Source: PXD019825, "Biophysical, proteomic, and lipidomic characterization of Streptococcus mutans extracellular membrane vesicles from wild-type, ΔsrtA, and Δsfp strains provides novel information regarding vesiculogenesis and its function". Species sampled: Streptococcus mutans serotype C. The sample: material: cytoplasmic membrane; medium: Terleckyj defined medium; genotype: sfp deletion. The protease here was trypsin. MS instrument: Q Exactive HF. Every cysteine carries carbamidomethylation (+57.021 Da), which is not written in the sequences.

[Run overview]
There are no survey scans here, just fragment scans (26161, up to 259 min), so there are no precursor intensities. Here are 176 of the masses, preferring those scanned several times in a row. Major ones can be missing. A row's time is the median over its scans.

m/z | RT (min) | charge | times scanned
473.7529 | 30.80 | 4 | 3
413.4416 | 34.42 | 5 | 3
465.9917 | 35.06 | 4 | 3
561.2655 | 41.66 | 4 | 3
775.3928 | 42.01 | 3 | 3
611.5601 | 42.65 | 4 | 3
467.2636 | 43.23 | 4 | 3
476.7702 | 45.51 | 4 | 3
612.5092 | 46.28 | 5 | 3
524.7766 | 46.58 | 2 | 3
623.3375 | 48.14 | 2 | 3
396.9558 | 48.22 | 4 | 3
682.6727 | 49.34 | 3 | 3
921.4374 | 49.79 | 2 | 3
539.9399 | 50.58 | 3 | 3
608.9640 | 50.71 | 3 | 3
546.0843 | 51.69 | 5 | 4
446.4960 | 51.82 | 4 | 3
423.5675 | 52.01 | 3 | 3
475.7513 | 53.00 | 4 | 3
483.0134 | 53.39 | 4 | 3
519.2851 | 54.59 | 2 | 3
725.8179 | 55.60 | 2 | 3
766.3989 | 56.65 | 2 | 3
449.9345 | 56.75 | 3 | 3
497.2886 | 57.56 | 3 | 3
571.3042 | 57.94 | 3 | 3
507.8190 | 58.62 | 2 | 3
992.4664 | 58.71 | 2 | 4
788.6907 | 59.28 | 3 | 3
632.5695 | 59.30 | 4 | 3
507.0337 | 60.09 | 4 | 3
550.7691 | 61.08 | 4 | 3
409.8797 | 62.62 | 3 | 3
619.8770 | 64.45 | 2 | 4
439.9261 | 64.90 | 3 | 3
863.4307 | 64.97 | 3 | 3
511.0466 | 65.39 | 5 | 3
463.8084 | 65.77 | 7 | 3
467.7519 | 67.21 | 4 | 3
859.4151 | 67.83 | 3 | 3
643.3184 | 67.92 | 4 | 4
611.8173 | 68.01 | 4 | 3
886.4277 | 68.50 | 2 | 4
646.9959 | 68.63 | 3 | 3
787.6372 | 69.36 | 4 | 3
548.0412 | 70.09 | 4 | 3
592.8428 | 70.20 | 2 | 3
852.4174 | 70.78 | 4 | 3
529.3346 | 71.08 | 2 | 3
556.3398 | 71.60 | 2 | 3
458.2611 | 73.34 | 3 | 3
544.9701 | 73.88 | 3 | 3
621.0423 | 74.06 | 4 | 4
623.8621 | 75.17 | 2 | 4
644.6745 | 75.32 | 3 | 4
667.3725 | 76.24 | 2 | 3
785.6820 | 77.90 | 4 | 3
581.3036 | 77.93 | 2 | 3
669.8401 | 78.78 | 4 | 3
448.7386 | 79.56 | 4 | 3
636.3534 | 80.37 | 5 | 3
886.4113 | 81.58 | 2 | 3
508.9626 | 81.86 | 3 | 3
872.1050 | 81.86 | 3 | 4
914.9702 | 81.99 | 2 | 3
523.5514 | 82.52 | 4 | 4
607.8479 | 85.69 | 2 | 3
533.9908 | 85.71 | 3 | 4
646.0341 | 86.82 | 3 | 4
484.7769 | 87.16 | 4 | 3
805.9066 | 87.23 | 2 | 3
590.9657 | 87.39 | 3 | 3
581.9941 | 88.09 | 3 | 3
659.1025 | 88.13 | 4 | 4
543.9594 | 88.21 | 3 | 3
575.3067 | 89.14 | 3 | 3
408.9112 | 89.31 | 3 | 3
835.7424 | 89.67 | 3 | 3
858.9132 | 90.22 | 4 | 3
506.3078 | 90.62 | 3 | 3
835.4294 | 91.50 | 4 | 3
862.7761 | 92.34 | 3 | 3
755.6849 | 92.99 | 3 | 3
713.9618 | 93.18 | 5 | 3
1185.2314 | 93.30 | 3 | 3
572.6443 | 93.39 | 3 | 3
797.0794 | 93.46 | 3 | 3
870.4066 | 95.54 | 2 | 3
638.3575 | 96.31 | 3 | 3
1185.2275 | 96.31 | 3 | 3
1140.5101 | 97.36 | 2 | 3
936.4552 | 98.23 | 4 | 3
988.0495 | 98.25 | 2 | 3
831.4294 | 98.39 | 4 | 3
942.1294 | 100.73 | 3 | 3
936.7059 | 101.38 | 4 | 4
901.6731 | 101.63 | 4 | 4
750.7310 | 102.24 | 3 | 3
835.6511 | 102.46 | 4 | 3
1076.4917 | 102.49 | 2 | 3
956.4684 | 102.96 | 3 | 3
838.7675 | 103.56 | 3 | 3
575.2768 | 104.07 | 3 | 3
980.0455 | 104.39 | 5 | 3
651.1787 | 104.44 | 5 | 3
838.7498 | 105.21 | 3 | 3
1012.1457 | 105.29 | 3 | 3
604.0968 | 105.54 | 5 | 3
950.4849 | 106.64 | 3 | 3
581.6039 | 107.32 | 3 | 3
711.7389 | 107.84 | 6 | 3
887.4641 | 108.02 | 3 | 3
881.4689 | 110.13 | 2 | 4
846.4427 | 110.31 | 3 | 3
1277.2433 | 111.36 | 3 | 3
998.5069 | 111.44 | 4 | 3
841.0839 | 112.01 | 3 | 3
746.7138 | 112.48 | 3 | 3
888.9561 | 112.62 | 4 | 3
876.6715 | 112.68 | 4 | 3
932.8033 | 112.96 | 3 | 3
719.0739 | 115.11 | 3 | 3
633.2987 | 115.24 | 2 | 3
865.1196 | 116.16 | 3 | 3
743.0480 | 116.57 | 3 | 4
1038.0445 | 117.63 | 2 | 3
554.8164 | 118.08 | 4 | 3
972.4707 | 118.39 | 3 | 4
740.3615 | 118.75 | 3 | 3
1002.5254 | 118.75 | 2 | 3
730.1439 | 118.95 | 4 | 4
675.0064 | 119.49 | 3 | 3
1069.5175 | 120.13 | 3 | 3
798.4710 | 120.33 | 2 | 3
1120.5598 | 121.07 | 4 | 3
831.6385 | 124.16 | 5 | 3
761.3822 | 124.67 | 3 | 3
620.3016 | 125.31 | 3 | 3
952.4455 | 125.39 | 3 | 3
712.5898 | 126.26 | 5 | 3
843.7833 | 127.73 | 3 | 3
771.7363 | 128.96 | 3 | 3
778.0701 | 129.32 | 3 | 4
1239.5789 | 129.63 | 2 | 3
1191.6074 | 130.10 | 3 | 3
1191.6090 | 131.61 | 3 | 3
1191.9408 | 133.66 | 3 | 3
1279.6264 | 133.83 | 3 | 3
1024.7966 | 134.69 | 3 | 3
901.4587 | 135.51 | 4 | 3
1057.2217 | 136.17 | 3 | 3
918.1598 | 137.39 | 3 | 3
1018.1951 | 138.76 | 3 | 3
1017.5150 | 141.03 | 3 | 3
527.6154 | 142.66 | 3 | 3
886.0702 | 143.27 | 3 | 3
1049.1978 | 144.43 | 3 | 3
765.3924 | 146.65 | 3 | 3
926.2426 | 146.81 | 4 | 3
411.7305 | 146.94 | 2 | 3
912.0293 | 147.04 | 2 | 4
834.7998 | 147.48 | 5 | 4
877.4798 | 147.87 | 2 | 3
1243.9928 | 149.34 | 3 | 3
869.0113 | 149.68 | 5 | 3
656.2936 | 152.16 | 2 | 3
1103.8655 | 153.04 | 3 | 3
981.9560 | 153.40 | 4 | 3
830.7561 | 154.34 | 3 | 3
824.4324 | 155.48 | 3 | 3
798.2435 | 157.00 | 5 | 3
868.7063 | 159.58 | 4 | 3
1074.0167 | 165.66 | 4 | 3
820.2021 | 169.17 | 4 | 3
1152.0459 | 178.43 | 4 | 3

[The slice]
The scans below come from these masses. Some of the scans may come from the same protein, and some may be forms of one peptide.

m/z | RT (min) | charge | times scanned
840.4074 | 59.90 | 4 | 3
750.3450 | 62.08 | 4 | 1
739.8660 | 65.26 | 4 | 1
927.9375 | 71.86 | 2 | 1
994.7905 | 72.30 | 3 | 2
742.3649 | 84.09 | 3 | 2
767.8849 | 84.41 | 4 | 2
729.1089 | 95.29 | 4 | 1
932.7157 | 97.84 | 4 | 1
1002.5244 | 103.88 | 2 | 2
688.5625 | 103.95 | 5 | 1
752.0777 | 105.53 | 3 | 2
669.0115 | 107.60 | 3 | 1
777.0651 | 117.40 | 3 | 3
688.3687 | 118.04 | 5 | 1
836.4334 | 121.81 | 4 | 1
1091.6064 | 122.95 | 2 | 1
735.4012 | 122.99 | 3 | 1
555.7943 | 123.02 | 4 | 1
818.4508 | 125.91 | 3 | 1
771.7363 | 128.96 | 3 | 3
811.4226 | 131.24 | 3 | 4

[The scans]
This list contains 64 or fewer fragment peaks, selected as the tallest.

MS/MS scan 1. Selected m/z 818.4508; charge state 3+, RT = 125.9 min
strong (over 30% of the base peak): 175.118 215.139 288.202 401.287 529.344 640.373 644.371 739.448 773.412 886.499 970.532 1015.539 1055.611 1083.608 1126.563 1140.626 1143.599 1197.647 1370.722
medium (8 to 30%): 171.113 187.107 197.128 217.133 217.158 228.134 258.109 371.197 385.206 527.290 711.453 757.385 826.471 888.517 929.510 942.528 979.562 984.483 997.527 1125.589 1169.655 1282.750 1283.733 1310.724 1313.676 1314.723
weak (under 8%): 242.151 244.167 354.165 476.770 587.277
Fragment matches: 1015.54 [y8], 970.53 [b10], 886.50 [y7], 773.41 [y6], 1370.72 [y12], 1197.65 [b13], 1143.60 [y9], 529.34 [y4], 739.45 [b7], 1083.61 [b11], 175.12 [y1], 644.37 [y5], 640.37 [b6], 288.20 [y2], 401.29 [y3], 1126.56 [y9-17], 1140.63 [b12], 1055.61 [a11], 1310.72 [b14], 527.29 [b5], 997.53 [y8-18], 228.13 [int(GIG)], 187.11 [int(VS)], 942.53 [a10], 1125.59 [y9-18], 711.45 [a7], 258.11 [int(QE)], 1282.75 [a14], 1169.66 [y22^2], 171.11 [int(GI)], 826.47 [b8], 371.20 [b3], 476.77 [b10-18^2], 242.15 [int(LQ)]
Candidates, best first:
1) DRVGVIVSSGIGGLQELEDQIIR | very strong, 99%

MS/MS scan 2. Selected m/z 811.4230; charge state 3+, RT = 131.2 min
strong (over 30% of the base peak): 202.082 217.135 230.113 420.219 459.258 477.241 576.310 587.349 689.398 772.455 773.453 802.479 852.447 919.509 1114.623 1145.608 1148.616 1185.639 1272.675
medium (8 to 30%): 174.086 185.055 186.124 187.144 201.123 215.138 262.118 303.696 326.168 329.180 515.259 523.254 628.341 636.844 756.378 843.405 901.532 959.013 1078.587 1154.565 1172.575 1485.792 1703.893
Fragment matches: nothing assigned
Candidates, best first: no peptide assigned

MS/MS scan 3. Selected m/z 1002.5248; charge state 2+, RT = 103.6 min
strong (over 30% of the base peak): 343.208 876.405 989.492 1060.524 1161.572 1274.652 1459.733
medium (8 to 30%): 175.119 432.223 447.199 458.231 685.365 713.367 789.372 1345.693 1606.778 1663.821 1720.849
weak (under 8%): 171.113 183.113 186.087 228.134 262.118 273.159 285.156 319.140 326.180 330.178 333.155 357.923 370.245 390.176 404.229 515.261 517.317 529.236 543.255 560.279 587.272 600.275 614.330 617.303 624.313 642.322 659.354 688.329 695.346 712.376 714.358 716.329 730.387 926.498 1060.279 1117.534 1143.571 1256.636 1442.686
Fragment matches: 343.21 [y3], 1161.57 [y11], 1274.65 [y12], 1060.52 [y10], 876.41 [y8], 1459.73 [y14], 989.49 [y9], 1345.69 [y13], 1720.85 [y17], 789.37 [y7], 713.37 [b8-17], 175.12 [y1], 458.23 [y4], 1663.82 [y16], 730.39 [b8], 642.32 [b7-17], 688.33 [y6], 319.14 [int(GFN)], 262.12 [int(FN)], 587.27 [y5], 171.11 [b2], 228.13 [int(GIG)], 1143.57 [y11-18], 285.16 [int(GIGG)], 712.38 [b8-18], 333.16 [int(FNA)], 326.18 [y3-17], 186.09 [int(NA)], 1256.64 [y12-18], 390.18 [int(GFNA)], 659.35 [b7], 926.50 [b10-18]
Candidates, best first:
1) IGIGGFNALTALSTTEDPAR | very strong, 99%

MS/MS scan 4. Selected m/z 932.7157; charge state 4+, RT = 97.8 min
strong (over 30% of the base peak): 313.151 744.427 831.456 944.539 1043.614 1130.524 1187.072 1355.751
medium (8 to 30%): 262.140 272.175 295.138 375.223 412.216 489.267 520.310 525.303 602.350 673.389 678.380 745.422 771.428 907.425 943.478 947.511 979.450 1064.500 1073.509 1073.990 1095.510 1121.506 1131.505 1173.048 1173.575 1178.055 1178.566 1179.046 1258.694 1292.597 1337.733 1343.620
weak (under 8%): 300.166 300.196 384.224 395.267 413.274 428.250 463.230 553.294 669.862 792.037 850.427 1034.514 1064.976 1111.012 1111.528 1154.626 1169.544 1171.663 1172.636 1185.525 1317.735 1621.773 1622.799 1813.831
Fragment matches: nothing assigned
Candidates, best first: unassigned

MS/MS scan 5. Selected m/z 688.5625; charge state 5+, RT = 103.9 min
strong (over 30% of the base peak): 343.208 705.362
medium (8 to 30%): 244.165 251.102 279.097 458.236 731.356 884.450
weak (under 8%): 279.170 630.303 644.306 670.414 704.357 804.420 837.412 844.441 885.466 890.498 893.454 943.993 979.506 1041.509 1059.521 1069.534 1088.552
Fragment matches: 705.36 [y7], 884.45 [b9], 1069.53 [b12], 979.51 [y18^2], 804.42 [y8], 893.45 [y16^2], 943.99 [y17^2], 1088.55 [y10]
Candidates, best first:
1) SFTGHLLGAAGGVEAIATIEAIRN(+0.98)HFVPMTAGTK | weak, 50%

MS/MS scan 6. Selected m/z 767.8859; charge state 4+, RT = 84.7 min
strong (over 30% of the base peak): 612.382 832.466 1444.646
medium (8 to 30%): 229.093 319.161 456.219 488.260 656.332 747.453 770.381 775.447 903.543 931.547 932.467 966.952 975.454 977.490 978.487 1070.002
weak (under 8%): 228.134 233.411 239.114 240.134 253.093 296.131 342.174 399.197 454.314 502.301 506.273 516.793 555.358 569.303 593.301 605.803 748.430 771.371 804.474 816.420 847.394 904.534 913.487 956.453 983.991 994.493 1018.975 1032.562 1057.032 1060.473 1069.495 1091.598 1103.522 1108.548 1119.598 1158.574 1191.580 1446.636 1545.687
Fragment matches: 832.47 [b8], 612.38 [b6], 1444.65 [y12], 770.38 [y7], 931.55 [b9], 775.45 [b7], 903.54 [a9], 456.22 [y4], 975.45 [y17^2], 656.33 [y6], 319.16 [y3], 747.45 [a7], 966.95 [y17-17^2], 956.45 [y8], 555.36 [b5], 1545.69 [y13], 1103.52 [y9], 569.30 [y5], 1119.60 [b11], 253.09 [int(HD)], 1018.98 [y18^2], 516.79 [b10^2], 239.11 [int(HT)], 804.47 [a8], 1057.03 [b20^2], 506.27 [int(PIGHT)], 454.31 [b4], 1069.50 [y19^2]
Candidates, best first:
1) RVVVTGYGVTSPIGHTPEDFWNSLHDGK | very strong, 99%

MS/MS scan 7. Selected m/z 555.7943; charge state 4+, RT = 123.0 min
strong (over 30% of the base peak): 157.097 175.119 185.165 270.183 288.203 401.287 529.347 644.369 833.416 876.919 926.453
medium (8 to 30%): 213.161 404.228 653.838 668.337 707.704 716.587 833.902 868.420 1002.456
Fragment matches: 175.12 [y1], 185.17 [int(VI-28)], 529.35 [y4], 876.92 [y16^2], 644.37 [y5], 288.20 [y2], 401.29 [y3], 926.45 [y17^2], 833.42 [y15^2], 157.10 [b2], 270.18 [int(GVI)], 213.16 [int(VI)], 868.42 [y16-17^2]
Candidates, best first:
1) VGVIVSSGIGGLQELEDQIIR, carrying a calcium ion in place of two protons (+37.947 Da) at an undetermined site | weak, 40%

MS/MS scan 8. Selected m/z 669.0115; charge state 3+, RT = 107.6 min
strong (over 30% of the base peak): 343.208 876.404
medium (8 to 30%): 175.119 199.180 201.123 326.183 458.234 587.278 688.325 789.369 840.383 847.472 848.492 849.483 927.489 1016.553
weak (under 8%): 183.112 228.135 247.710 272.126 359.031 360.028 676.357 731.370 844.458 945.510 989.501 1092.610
Compared with scan 3, this peptide measures about 0.98 Da heavier. Shared peaks include that scan's y1, y3, y4, y5, y6, y7, y8 and y9. Shifted by that mass: scan 3's b8 to 731.37.
Fragment matches: 343.21 [y3], 876.40 [y8], 789.37 [y7], 688.33 [y6], 175.12 [y1], 587.28 [y5], 201.12 [int(LS)], 458.23 [y4], 1016.55 [b11], 927.49 [b10-18], 326.18 [y3-17], 945.51 [b10], 731.37 [b8], 844.46 [b9], 989.50 [y9], 183.11 [int(LS-18)], 228.14 [int(GIG)]
Candidates, best first:
1) IGIGGFN(+0.98)ALTALSTTEDPAR | strong, 85%

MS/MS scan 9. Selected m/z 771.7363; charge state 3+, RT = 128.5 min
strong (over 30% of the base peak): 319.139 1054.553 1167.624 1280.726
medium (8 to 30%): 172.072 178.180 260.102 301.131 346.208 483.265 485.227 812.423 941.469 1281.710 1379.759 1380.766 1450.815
Fragment matches: 319.14 [b3], 1280.73 [y11], 1054.55 [y9], 1167.62 [y10], 172.07 [b2], 812.42 [y7], 941.47 [y8], 1450.82 [y13], 483.27 [y4], 346.21 [y3], 301.13 [b3-18]
Candidates, best first:
1) NGFVMGEGAAVLILESLEHAQK | strong, 90%

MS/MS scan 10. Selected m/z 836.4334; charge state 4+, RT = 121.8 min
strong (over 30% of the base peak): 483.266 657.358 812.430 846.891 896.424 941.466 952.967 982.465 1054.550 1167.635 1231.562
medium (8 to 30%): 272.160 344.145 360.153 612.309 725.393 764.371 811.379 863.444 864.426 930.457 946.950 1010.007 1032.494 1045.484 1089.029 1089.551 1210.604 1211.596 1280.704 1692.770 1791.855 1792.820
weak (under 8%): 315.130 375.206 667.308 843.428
Relative to scan 9, the neutral mass is about 1029.52 Da heavier. The peaks in common include that scan's y4, y7, y8, y9 and y10.
Fragment matches: 1054.55 [y9], 941.47 [y8], 812.43 [y7], 1167.64 [y10], 483.27 [y4], 982.47 [b19^2], 612.31 [y5], 725.39 [y6], 946.95 [b18^2], 272.16 [b3], 360.15 [int(PFD)], 315.13 [int(GEGA)]
Candidates, best first:
1) SAIPFDKDRNGFVMGEGAAVLILESLEHAQK | strong, 90%

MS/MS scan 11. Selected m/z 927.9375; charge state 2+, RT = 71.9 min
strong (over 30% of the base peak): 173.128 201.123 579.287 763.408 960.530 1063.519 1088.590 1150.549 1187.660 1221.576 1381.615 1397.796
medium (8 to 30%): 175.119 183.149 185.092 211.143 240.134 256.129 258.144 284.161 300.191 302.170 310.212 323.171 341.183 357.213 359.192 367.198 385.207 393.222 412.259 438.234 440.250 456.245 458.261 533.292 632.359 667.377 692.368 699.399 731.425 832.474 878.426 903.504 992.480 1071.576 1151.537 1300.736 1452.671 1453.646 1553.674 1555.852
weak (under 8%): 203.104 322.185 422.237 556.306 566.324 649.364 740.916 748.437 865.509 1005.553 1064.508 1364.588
Fragment matches: 173.13 [a2], 201.12 [b2], 1381.62 [y13], 1150.55 [y11], 1221.58 [y12], 579.29 [y5], 763.41 [y7], 1063.52 [y10], 992.48 [y9], 1452.67 [y14], 393.22 [y3], 185.09 [int(TT-18)], 385.21 [b4-18], 878.43 [y8], 1553.67 [y15], 284.16 [b3-18], 302.17 [b3], 456.25 [b5-18], 692.37 [y6], 175.12 [y1], 1364.59 [y13-17], 322.19 [y2], 203.10 [int(TT)]
Candidates, best first:
1) SITTACASANDAIGEAFR | very strong, 99%
Probable co-eluting peptide: TVVGTPIVQGATVVGTVEK, 2+, precursor 928.03. Ions: 300.19 [b3], 357.21 [b4], 458.26 [b5], 533.29 [y5], 632.36 [y6], 731.43 [y7], 832.47 [y8], 960.53 [y10], 1088.59 [y11], 1187.66 [y12], 1300.74 [y13], 1397.80 [y14]

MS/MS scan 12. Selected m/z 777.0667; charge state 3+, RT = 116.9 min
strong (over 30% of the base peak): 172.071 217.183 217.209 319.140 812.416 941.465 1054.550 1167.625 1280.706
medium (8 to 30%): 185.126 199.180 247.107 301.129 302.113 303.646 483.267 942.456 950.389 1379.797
Compared with scan 9, the neutral mass is about 15.99 Da heavier. The peaks in common include scan 9's b2, b3, y4, y7, y8, y9, y10 and y11.
Fragment matches: 1054.55 [y9], 319.14 [b3], 1280.71 [y11], 1167.63 [y10], 941.47 [y8], 812.42 [y7], 172.07 [b2], 483.27 [y4], 950.39 [b10], 302.11 [b3-17], 1379.80 [y12], 301.13 [b3-18]
Candidates, best first:
1) NGFVM(+15.99)GEGAAVLILESLEHAQK | strong, 90%

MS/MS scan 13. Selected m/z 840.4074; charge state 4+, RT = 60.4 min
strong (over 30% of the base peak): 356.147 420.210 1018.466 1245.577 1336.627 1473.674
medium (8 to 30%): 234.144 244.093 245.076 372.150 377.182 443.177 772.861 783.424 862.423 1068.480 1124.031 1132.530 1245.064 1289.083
Fragment matches: 1245.58 [y23^2], 1336.63 [y13], 1018.47 [y19^2], 420.21 [y4], 1473.67 [y14], 443.18 [int(SPEE)], 1132.53 [y21^2], 1289.08 [y24^2], 862.42 [y8], 234.14 [y2], 1124.03 [y21-17^2], 772.86 [y15^2], 377.18 [int(VNY)], 244.09 [int(NE)], 372.15 [int(NEAG)]
Candidates, best first:
1) LAINEAGISPEEVNYVN(+0.98)AHGTSTQANEKGESK | weak, 45%
2) LAINEAGISPEEVN(+0.98)YVNAHGTSTQANEKGESK | weak, 40%
Localization is not certain.

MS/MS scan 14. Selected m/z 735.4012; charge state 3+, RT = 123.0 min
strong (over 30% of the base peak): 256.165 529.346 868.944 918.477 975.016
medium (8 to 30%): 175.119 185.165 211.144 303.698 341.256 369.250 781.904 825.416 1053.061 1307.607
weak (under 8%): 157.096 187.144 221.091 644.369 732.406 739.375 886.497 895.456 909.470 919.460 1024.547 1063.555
Against scan 1, the neutral mass is about 249.15 Da lighter. Shared peaks include that scan's y1, y4, y5 and y7.
Fragment matches: 918.48 [y17^2], 868.94 [y16^2], 975.02 [y18^2], 256.17 [b3], 529.35 [y4], 1053.06 [y20^2], 175.12 [y1], 781.90 [y14^2], 825.42 [y15^2], 341.26 [a4], 369.25 [b4], 1024.55 [y19^2], 909.47 [y17-18^2], 157.10 [b2], 644.37 [y5], 886.50 [y7]
Candidates, best first:
1) VGVIVSSGIGGLQELEDQIIR with a sodium ion in place of a proton (+21.982 Da); the site is not settled | strong, 90%

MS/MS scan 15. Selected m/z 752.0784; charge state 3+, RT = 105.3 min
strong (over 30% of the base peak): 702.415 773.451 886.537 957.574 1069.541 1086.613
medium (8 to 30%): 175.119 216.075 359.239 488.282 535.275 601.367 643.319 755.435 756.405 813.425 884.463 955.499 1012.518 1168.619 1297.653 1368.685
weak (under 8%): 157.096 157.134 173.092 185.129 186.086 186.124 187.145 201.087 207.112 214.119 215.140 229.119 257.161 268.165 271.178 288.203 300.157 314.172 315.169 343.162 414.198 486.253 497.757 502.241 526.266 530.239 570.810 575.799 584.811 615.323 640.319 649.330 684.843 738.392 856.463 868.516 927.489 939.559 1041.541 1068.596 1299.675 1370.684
Fragment matches: 773.45 [y7], 1069.54 [b12], 702.42 [y6], 886.54 [y8], 957.57 [y9], 1086.61 [y10], 884.46 [b9], 601.37 [y5], 488.28 [y4], 955.50 [b10], 175.12 [y1], 359.24 [y3], 756.41 [b7], 643.32 [b6], 535.28 [b12^2], 1168.62 [b13], 755.44 [y7-18], 1368.69 [b15], 813.43 [b8], 1012.52 [b11], 1297.65 [b14], 207.11 [a2], 584.81 [b13^2], 229.12 [int(VE)], 649.33 [b14^2], 185.13 [int(AI)], 201.09 [int(EA)], 530.24 [b5], 288.20 [y2], 157.13 [int(AI-28)], 1068.60 [y10-18], 214.12 [int(GGV)], 173.09 [int(AT)], 615.32 [a6], 868.52 [y8-18], 684.84 [b15^2], 526.27 [b12-18^2], 856.46 [a9], 157.10 [int(GV)], 502.24 [a5], 1041.54 [a12], 640.32 [b14-18^2], 738.39 [b7-18], 343.16 [int(GGVE)], 215.14 [int(TI)], 939.56 [y9-18], 300.16 [int(VEA)], 187.15 [int(TI-28)], 497.76 [b11-18^2], 314.17 [int(EAI)], 186.09 [int(AGG)], 271.18 [y2-17], 575.80 [b13-18^2]
Candidates, best first:
1) SFTGHLLGAAGGVEAIATIEAIR | very strong, 99%

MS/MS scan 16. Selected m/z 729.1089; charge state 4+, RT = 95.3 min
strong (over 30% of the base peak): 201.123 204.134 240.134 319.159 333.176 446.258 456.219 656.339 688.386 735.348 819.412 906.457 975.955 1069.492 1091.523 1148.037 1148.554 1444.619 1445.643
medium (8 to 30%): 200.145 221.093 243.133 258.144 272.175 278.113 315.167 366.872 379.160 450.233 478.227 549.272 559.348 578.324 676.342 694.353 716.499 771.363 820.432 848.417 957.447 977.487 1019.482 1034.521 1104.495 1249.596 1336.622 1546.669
Relative to scan 6, the neutral mass is about 155.11 Da lighter. Shared peaks include that scan's y3, y4 and y6.
Fragment matches: 1445.64 [y12], 204.13 [y2], 975.96 [y17^2], 456.22 [y4], 1148.04 [y21^2], 240.13 [int(VTG-18)], 319.16 [y3], 656.34 [y6], 278.11 [int(GYG)], 1019.48 [y18^2], 379.16 [int(TGYG)], 258.14 [int(VTG)], 1546.67 [y13], 957.45 [y8], 1104.50 [y9], 771.36 [y7]
Candidates, best first:
1) VVVTGYGVTSPIGHTPEDFWN(+0.98)SLHDGK | strong, 90%

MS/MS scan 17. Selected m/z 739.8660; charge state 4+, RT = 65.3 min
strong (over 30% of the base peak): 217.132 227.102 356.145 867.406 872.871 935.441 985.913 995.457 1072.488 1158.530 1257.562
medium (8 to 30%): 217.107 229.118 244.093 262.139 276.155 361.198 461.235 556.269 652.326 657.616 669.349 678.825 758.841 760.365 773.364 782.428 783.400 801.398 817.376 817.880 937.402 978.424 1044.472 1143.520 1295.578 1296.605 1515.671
Fragment matches: 935.44 [y9], 356.15 [int(PEE)], 1072.49 [y10], 1257.56 [y12], 652.33 [b7-17], 678.83 [y13^2], 669.35 [b7], 1044.47 [y19^2], 817.88 [y15^2 M+1], 1143.52 [y11], 782.43 [b8], 817.38 [y15^2], 760.37 [y14^2], 461.24 [y4], 276.16 [y2]
Candidates, best first:
1) LAINEAGISPEEVNYVNAHGTSTQANEK | strong, 90%

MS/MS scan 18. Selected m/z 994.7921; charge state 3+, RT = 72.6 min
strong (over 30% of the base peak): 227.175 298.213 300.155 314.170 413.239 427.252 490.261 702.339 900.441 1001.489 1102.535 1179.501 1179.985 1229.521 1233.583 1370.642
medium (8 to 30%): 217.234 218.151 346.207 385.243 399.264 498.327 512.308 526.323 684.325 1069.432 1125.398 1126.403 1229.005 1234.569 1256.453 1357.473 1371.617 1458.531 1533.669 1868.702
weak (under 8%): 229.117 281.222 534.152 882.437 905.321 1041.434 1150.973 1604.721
Fragment matches: 900.44 [y10], 413.24 [int(LAEV)], 227.18 [b2], 702.34 [y8], 490.26 [y6], 300.16 [int(AEV)], 427.25 [b4], 1370.64 [y14], 298.21 [b3], 314.17 [int(LAE)], 1001.49 [y11], 1102.54 [y12], 1233.58 [y13], 1179.50 [y23^2], 526.32 [b5], 1069.43 [y21^2], 1229.01 [y24^2], 218.15 [y2], 498.33 [a5], 346.21 [y4], 684.33 [y8-18], 1604.72 [y16], 229.12 [int(EV)], 1150.97 [y22^2], 882.44 [y10-18]
Candidates, best first:
1) ILAEVVGYGSNCDAYHMTTPTPDGSGAAK | very strong, 99%

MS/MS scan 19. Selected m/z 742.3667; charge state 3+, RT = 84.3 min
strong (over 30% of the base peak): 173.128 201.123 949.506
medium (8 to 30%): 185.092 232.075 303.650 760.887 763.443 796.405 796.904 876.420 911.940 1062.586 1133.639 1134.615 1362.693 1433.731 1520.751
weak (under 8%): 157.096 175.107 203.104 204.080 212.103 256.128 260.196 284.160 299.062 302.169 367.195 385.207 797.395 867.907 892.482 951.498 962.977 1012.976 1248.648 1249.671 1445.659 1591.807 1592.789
Compared with scan 11, this peptide measures about 370.22 Da heavier. Shared peaks include that scan's b2 and b3. Shifted by that mass: scan 11's y3 to 763.44 (y6 here), y5 to 949.51 (y8 here), y6 to 1062.59 (y9 here), y7 to 1133.64 (y10 here), y8 to 1248.65 (y11 here).
Fragment matches: 173.13 [a2], 949.51 [y8], 201.12 [b2], 1133.64 [y10], 1062.59 [y9], 876.42 [y16^2], 1520.75 [y14], 1362.69 [y12], 763.44 [y6], 232.08 [int(AC)], 911.94 [y17^2], 796.90 [y15^2 M+1], 760.89 [y14^2], 796.41 [y15^2], 1433.73 [y13], 284.16 [b3-18], 1248.65 [y11], 204.08 [int(AC-28)], 1012.98 [y19^2], 867.91 [y16-17^2], 385.21 [b4-18], 302.17 [b3], 260.20 [y2], 1591.81 [y15], 892.48 [y7]
Candidates, best first:
1) SITTACASANDAIGEAFREIK | very strong, 99%

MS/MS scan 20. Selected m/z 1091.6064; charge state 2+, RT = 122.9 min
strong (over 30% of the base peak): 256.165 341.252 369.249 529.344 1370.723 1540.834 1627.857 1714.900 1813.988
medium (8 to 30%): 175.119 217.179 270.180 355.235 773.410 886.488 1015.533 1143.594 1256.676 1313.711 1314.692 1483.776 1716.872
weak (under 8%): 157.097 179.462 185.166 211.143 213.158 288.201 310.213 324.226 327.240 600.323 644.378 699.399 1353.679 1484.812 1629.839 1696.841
Relative to scan 14, this peptide measures about 21.98 Da lighter. The peaks in common include scan 14's b2, b3, b4, y1, y4, y5 and y7.
Fragment matches: 1370.72 [y12], 1714.90 [y16], 256.17 [b3], 1540.83 [y14], 369.25 [b4], 529.34 [y4], 1627.86 [y15], 341.25 [a4], 1813.99 [y17], 1313.71 [y11], 1143.59 [y9], 270.18 [int(GVI)], 175.12 [y1], 1015.53 [y8], 886.49 [y7], 773.41 [y6], 355.24 [int(QII)], 1256.68 [y10], 644.38 [y5], 185.17 [int(VI-28)], 288.20 [y2], 157.10 [b2], 213.16 [int(VI)], 1353.68 [y12-17], 699.40 [b8]
Candidates, best first:
1) VGVIVSSGIGGLQELEDQIIR | very strong, 99%

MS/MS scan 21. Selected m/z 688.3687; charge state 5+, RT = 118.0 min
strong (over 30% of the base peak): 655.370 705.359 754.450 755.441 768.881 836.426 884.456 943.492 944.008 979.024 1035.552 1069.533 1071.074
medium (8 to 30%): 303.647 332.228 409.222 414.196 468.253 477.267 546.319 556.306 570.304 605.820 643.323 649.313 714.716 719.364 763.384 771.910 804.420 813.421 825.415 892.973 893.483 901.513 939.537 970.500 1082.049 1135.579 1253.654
Against scan 15, this peptide measures about 1183.59 Da heavier. Shared peaks include that scan's b6, b8, b9 and b12.
Fragment matches: 705.36 [y7], 979.02 [y18^2], 884.46 [b9], 1069.53 [b12], 1035.55 [y19^2], 943.49 [y17^2], 836.43 [y15^2], 1071.07 [y20^2], 804.42 [y8], 643.32 [b6], 813.42 [b8], 892.97 [y16^2], 1135.58 [y21^2], 970.50 [y18-17^2], 763.38 [y14-17^2], 771.91 [y14^2], 477.27 [y5]
Candidates, best first:
1) SFTGHLLGAAGGVEAIATIEAIRNHFVPMTAGTK | strong, 90%

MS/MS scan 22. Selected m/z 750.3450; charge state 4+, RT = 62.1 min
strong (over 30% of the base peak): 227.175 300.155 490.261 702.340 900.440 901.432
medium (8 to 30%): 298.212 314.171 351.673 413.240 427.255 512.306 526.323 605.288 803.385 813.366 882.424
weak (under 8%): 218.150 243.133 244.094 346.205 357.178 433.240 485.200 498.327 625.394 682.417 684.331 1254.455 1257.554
Compared with scan 18, the neutral mass is about 16.00 Da heavier. The peaks in common include that scan's b3, b4, b5, y2, y4, y6, y8 and y10.
Fragment matches: 702.34 [y8], 900.44 [y10], 227.18 [b2], 490.26 [y6], 300.16 [int(AEV)], 351.67 [y8^2], 413.24 [int(LAEV)], 298.21 [b3], 882.42 [y10-18], 605.29 [y7], 427.26 [b4], 314.17 [int(LAE)], 526.32 [b5], 803.39 [y9], 498.33 [a5], 218.15 [y2], 433.24 [y5], 684.33 [y8-18], 485.20 [int(PDGSGA)], 682.42 [b7], 625.39 [b6], 346.21 [y4]
Candidates, best first:
1) ILAEVVGYGSNCDAYHM(+15.99)TTPTPDGSGAAK | very strong, 99%

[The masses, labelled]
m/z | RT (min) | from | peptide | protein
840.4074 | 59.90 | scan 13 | LAINEAGISPEEVNYVN(+0.98)AHGTSTQANEKGESK (site uncertain) | fabF
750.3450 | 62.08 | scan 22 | ILAEVVGYGSNCDAYHM(+15.99)TTPTPDGSGAAK | fabF
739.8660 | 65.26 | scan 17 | LAINEAGISPEEVNYVNAHGTSTQANEK | fabF
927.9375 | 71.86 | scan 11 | SITTACASANDAIGEAFR | fabF
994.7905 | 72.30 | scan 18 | ILAEVVGYGSNCDAYHMTTPTPDGSGAAK | fabF
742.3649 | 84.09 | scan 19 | SITTACASANDAIGEAFREIK | fabF
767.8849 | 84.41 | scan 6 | RVVVTGYGVTSPIGHTPEDFWNSLHDGK | fabF
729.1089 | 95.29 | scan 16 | VVVTGYGVTSPIGHTPEDFWN(+0.98)SLHDGK | fabF
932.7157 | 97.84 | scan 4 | unknown | -
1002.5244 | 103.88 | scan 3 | IGIGGFNALTALSTTEDPAR | fabF
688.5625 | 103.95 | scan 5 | SFTGHLLGAAGGVEAIATIEAIRN(+0.98)HFVPMTAGTK (only a guess) | fabF, if the peptide is right
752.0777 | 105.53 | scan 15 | SFTGHLLGAAGGVEAIATIEAIR | fabF
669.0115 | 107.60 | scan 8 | IGIGGFN(+0.98)ALTALSTTEDPAR | fabF
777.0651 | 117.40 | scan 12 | NGFVM(+15.99)GEGAAVLILESLEHAQK | fabF
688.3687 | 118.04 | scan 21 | SFTGHLLGAAGGVEAIATIEAIRNHFVPMTAGTK | fabF
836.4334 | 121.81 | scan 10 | SAIPFDKDRNGFVMGEGAAVLILESLEHAQK | fabF
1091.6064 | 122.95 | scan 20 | VGVIVSSGIGGLQELEDQIIR | fabF
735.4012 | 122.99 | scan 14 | VGVIVSSGIGGLQELEDQIIR and a sodium ion in place of a proton (+21.982 Da), position not fixed by the fragments | fabF
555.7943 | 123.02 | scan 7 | VGVIVSSGIGGLQELEDQIIR and a calcium ion in place of two protons (+37.947 Da), position not fixed by the fragments (only a guess) | fabF, if the peptide is right
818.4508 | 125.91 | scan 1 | DRVGVIVSSGIGGLQELEDQIIR | fabF
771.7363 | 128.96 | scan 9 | NGFVMGEGAAVLILESLEHAQK | fabF
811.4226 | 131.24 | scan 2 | unknown | -

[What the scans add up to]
- Scans 1, 3, 6, 8, 9, 10, 11, 12, 13, 14, 15, 16, 17, 18, 19, 20, 21 and 22: 14 peptides of 3-oxoacyl-[acyl-carrier-protein] synthase 2 (fabF, A0AAX1K2D4). These scans cover residues 5-32, 99-121, 159-179, 198-248, 253-281, 285-316 and 333-366 of its 410 residues. Scans 5 and 7 may belong here too.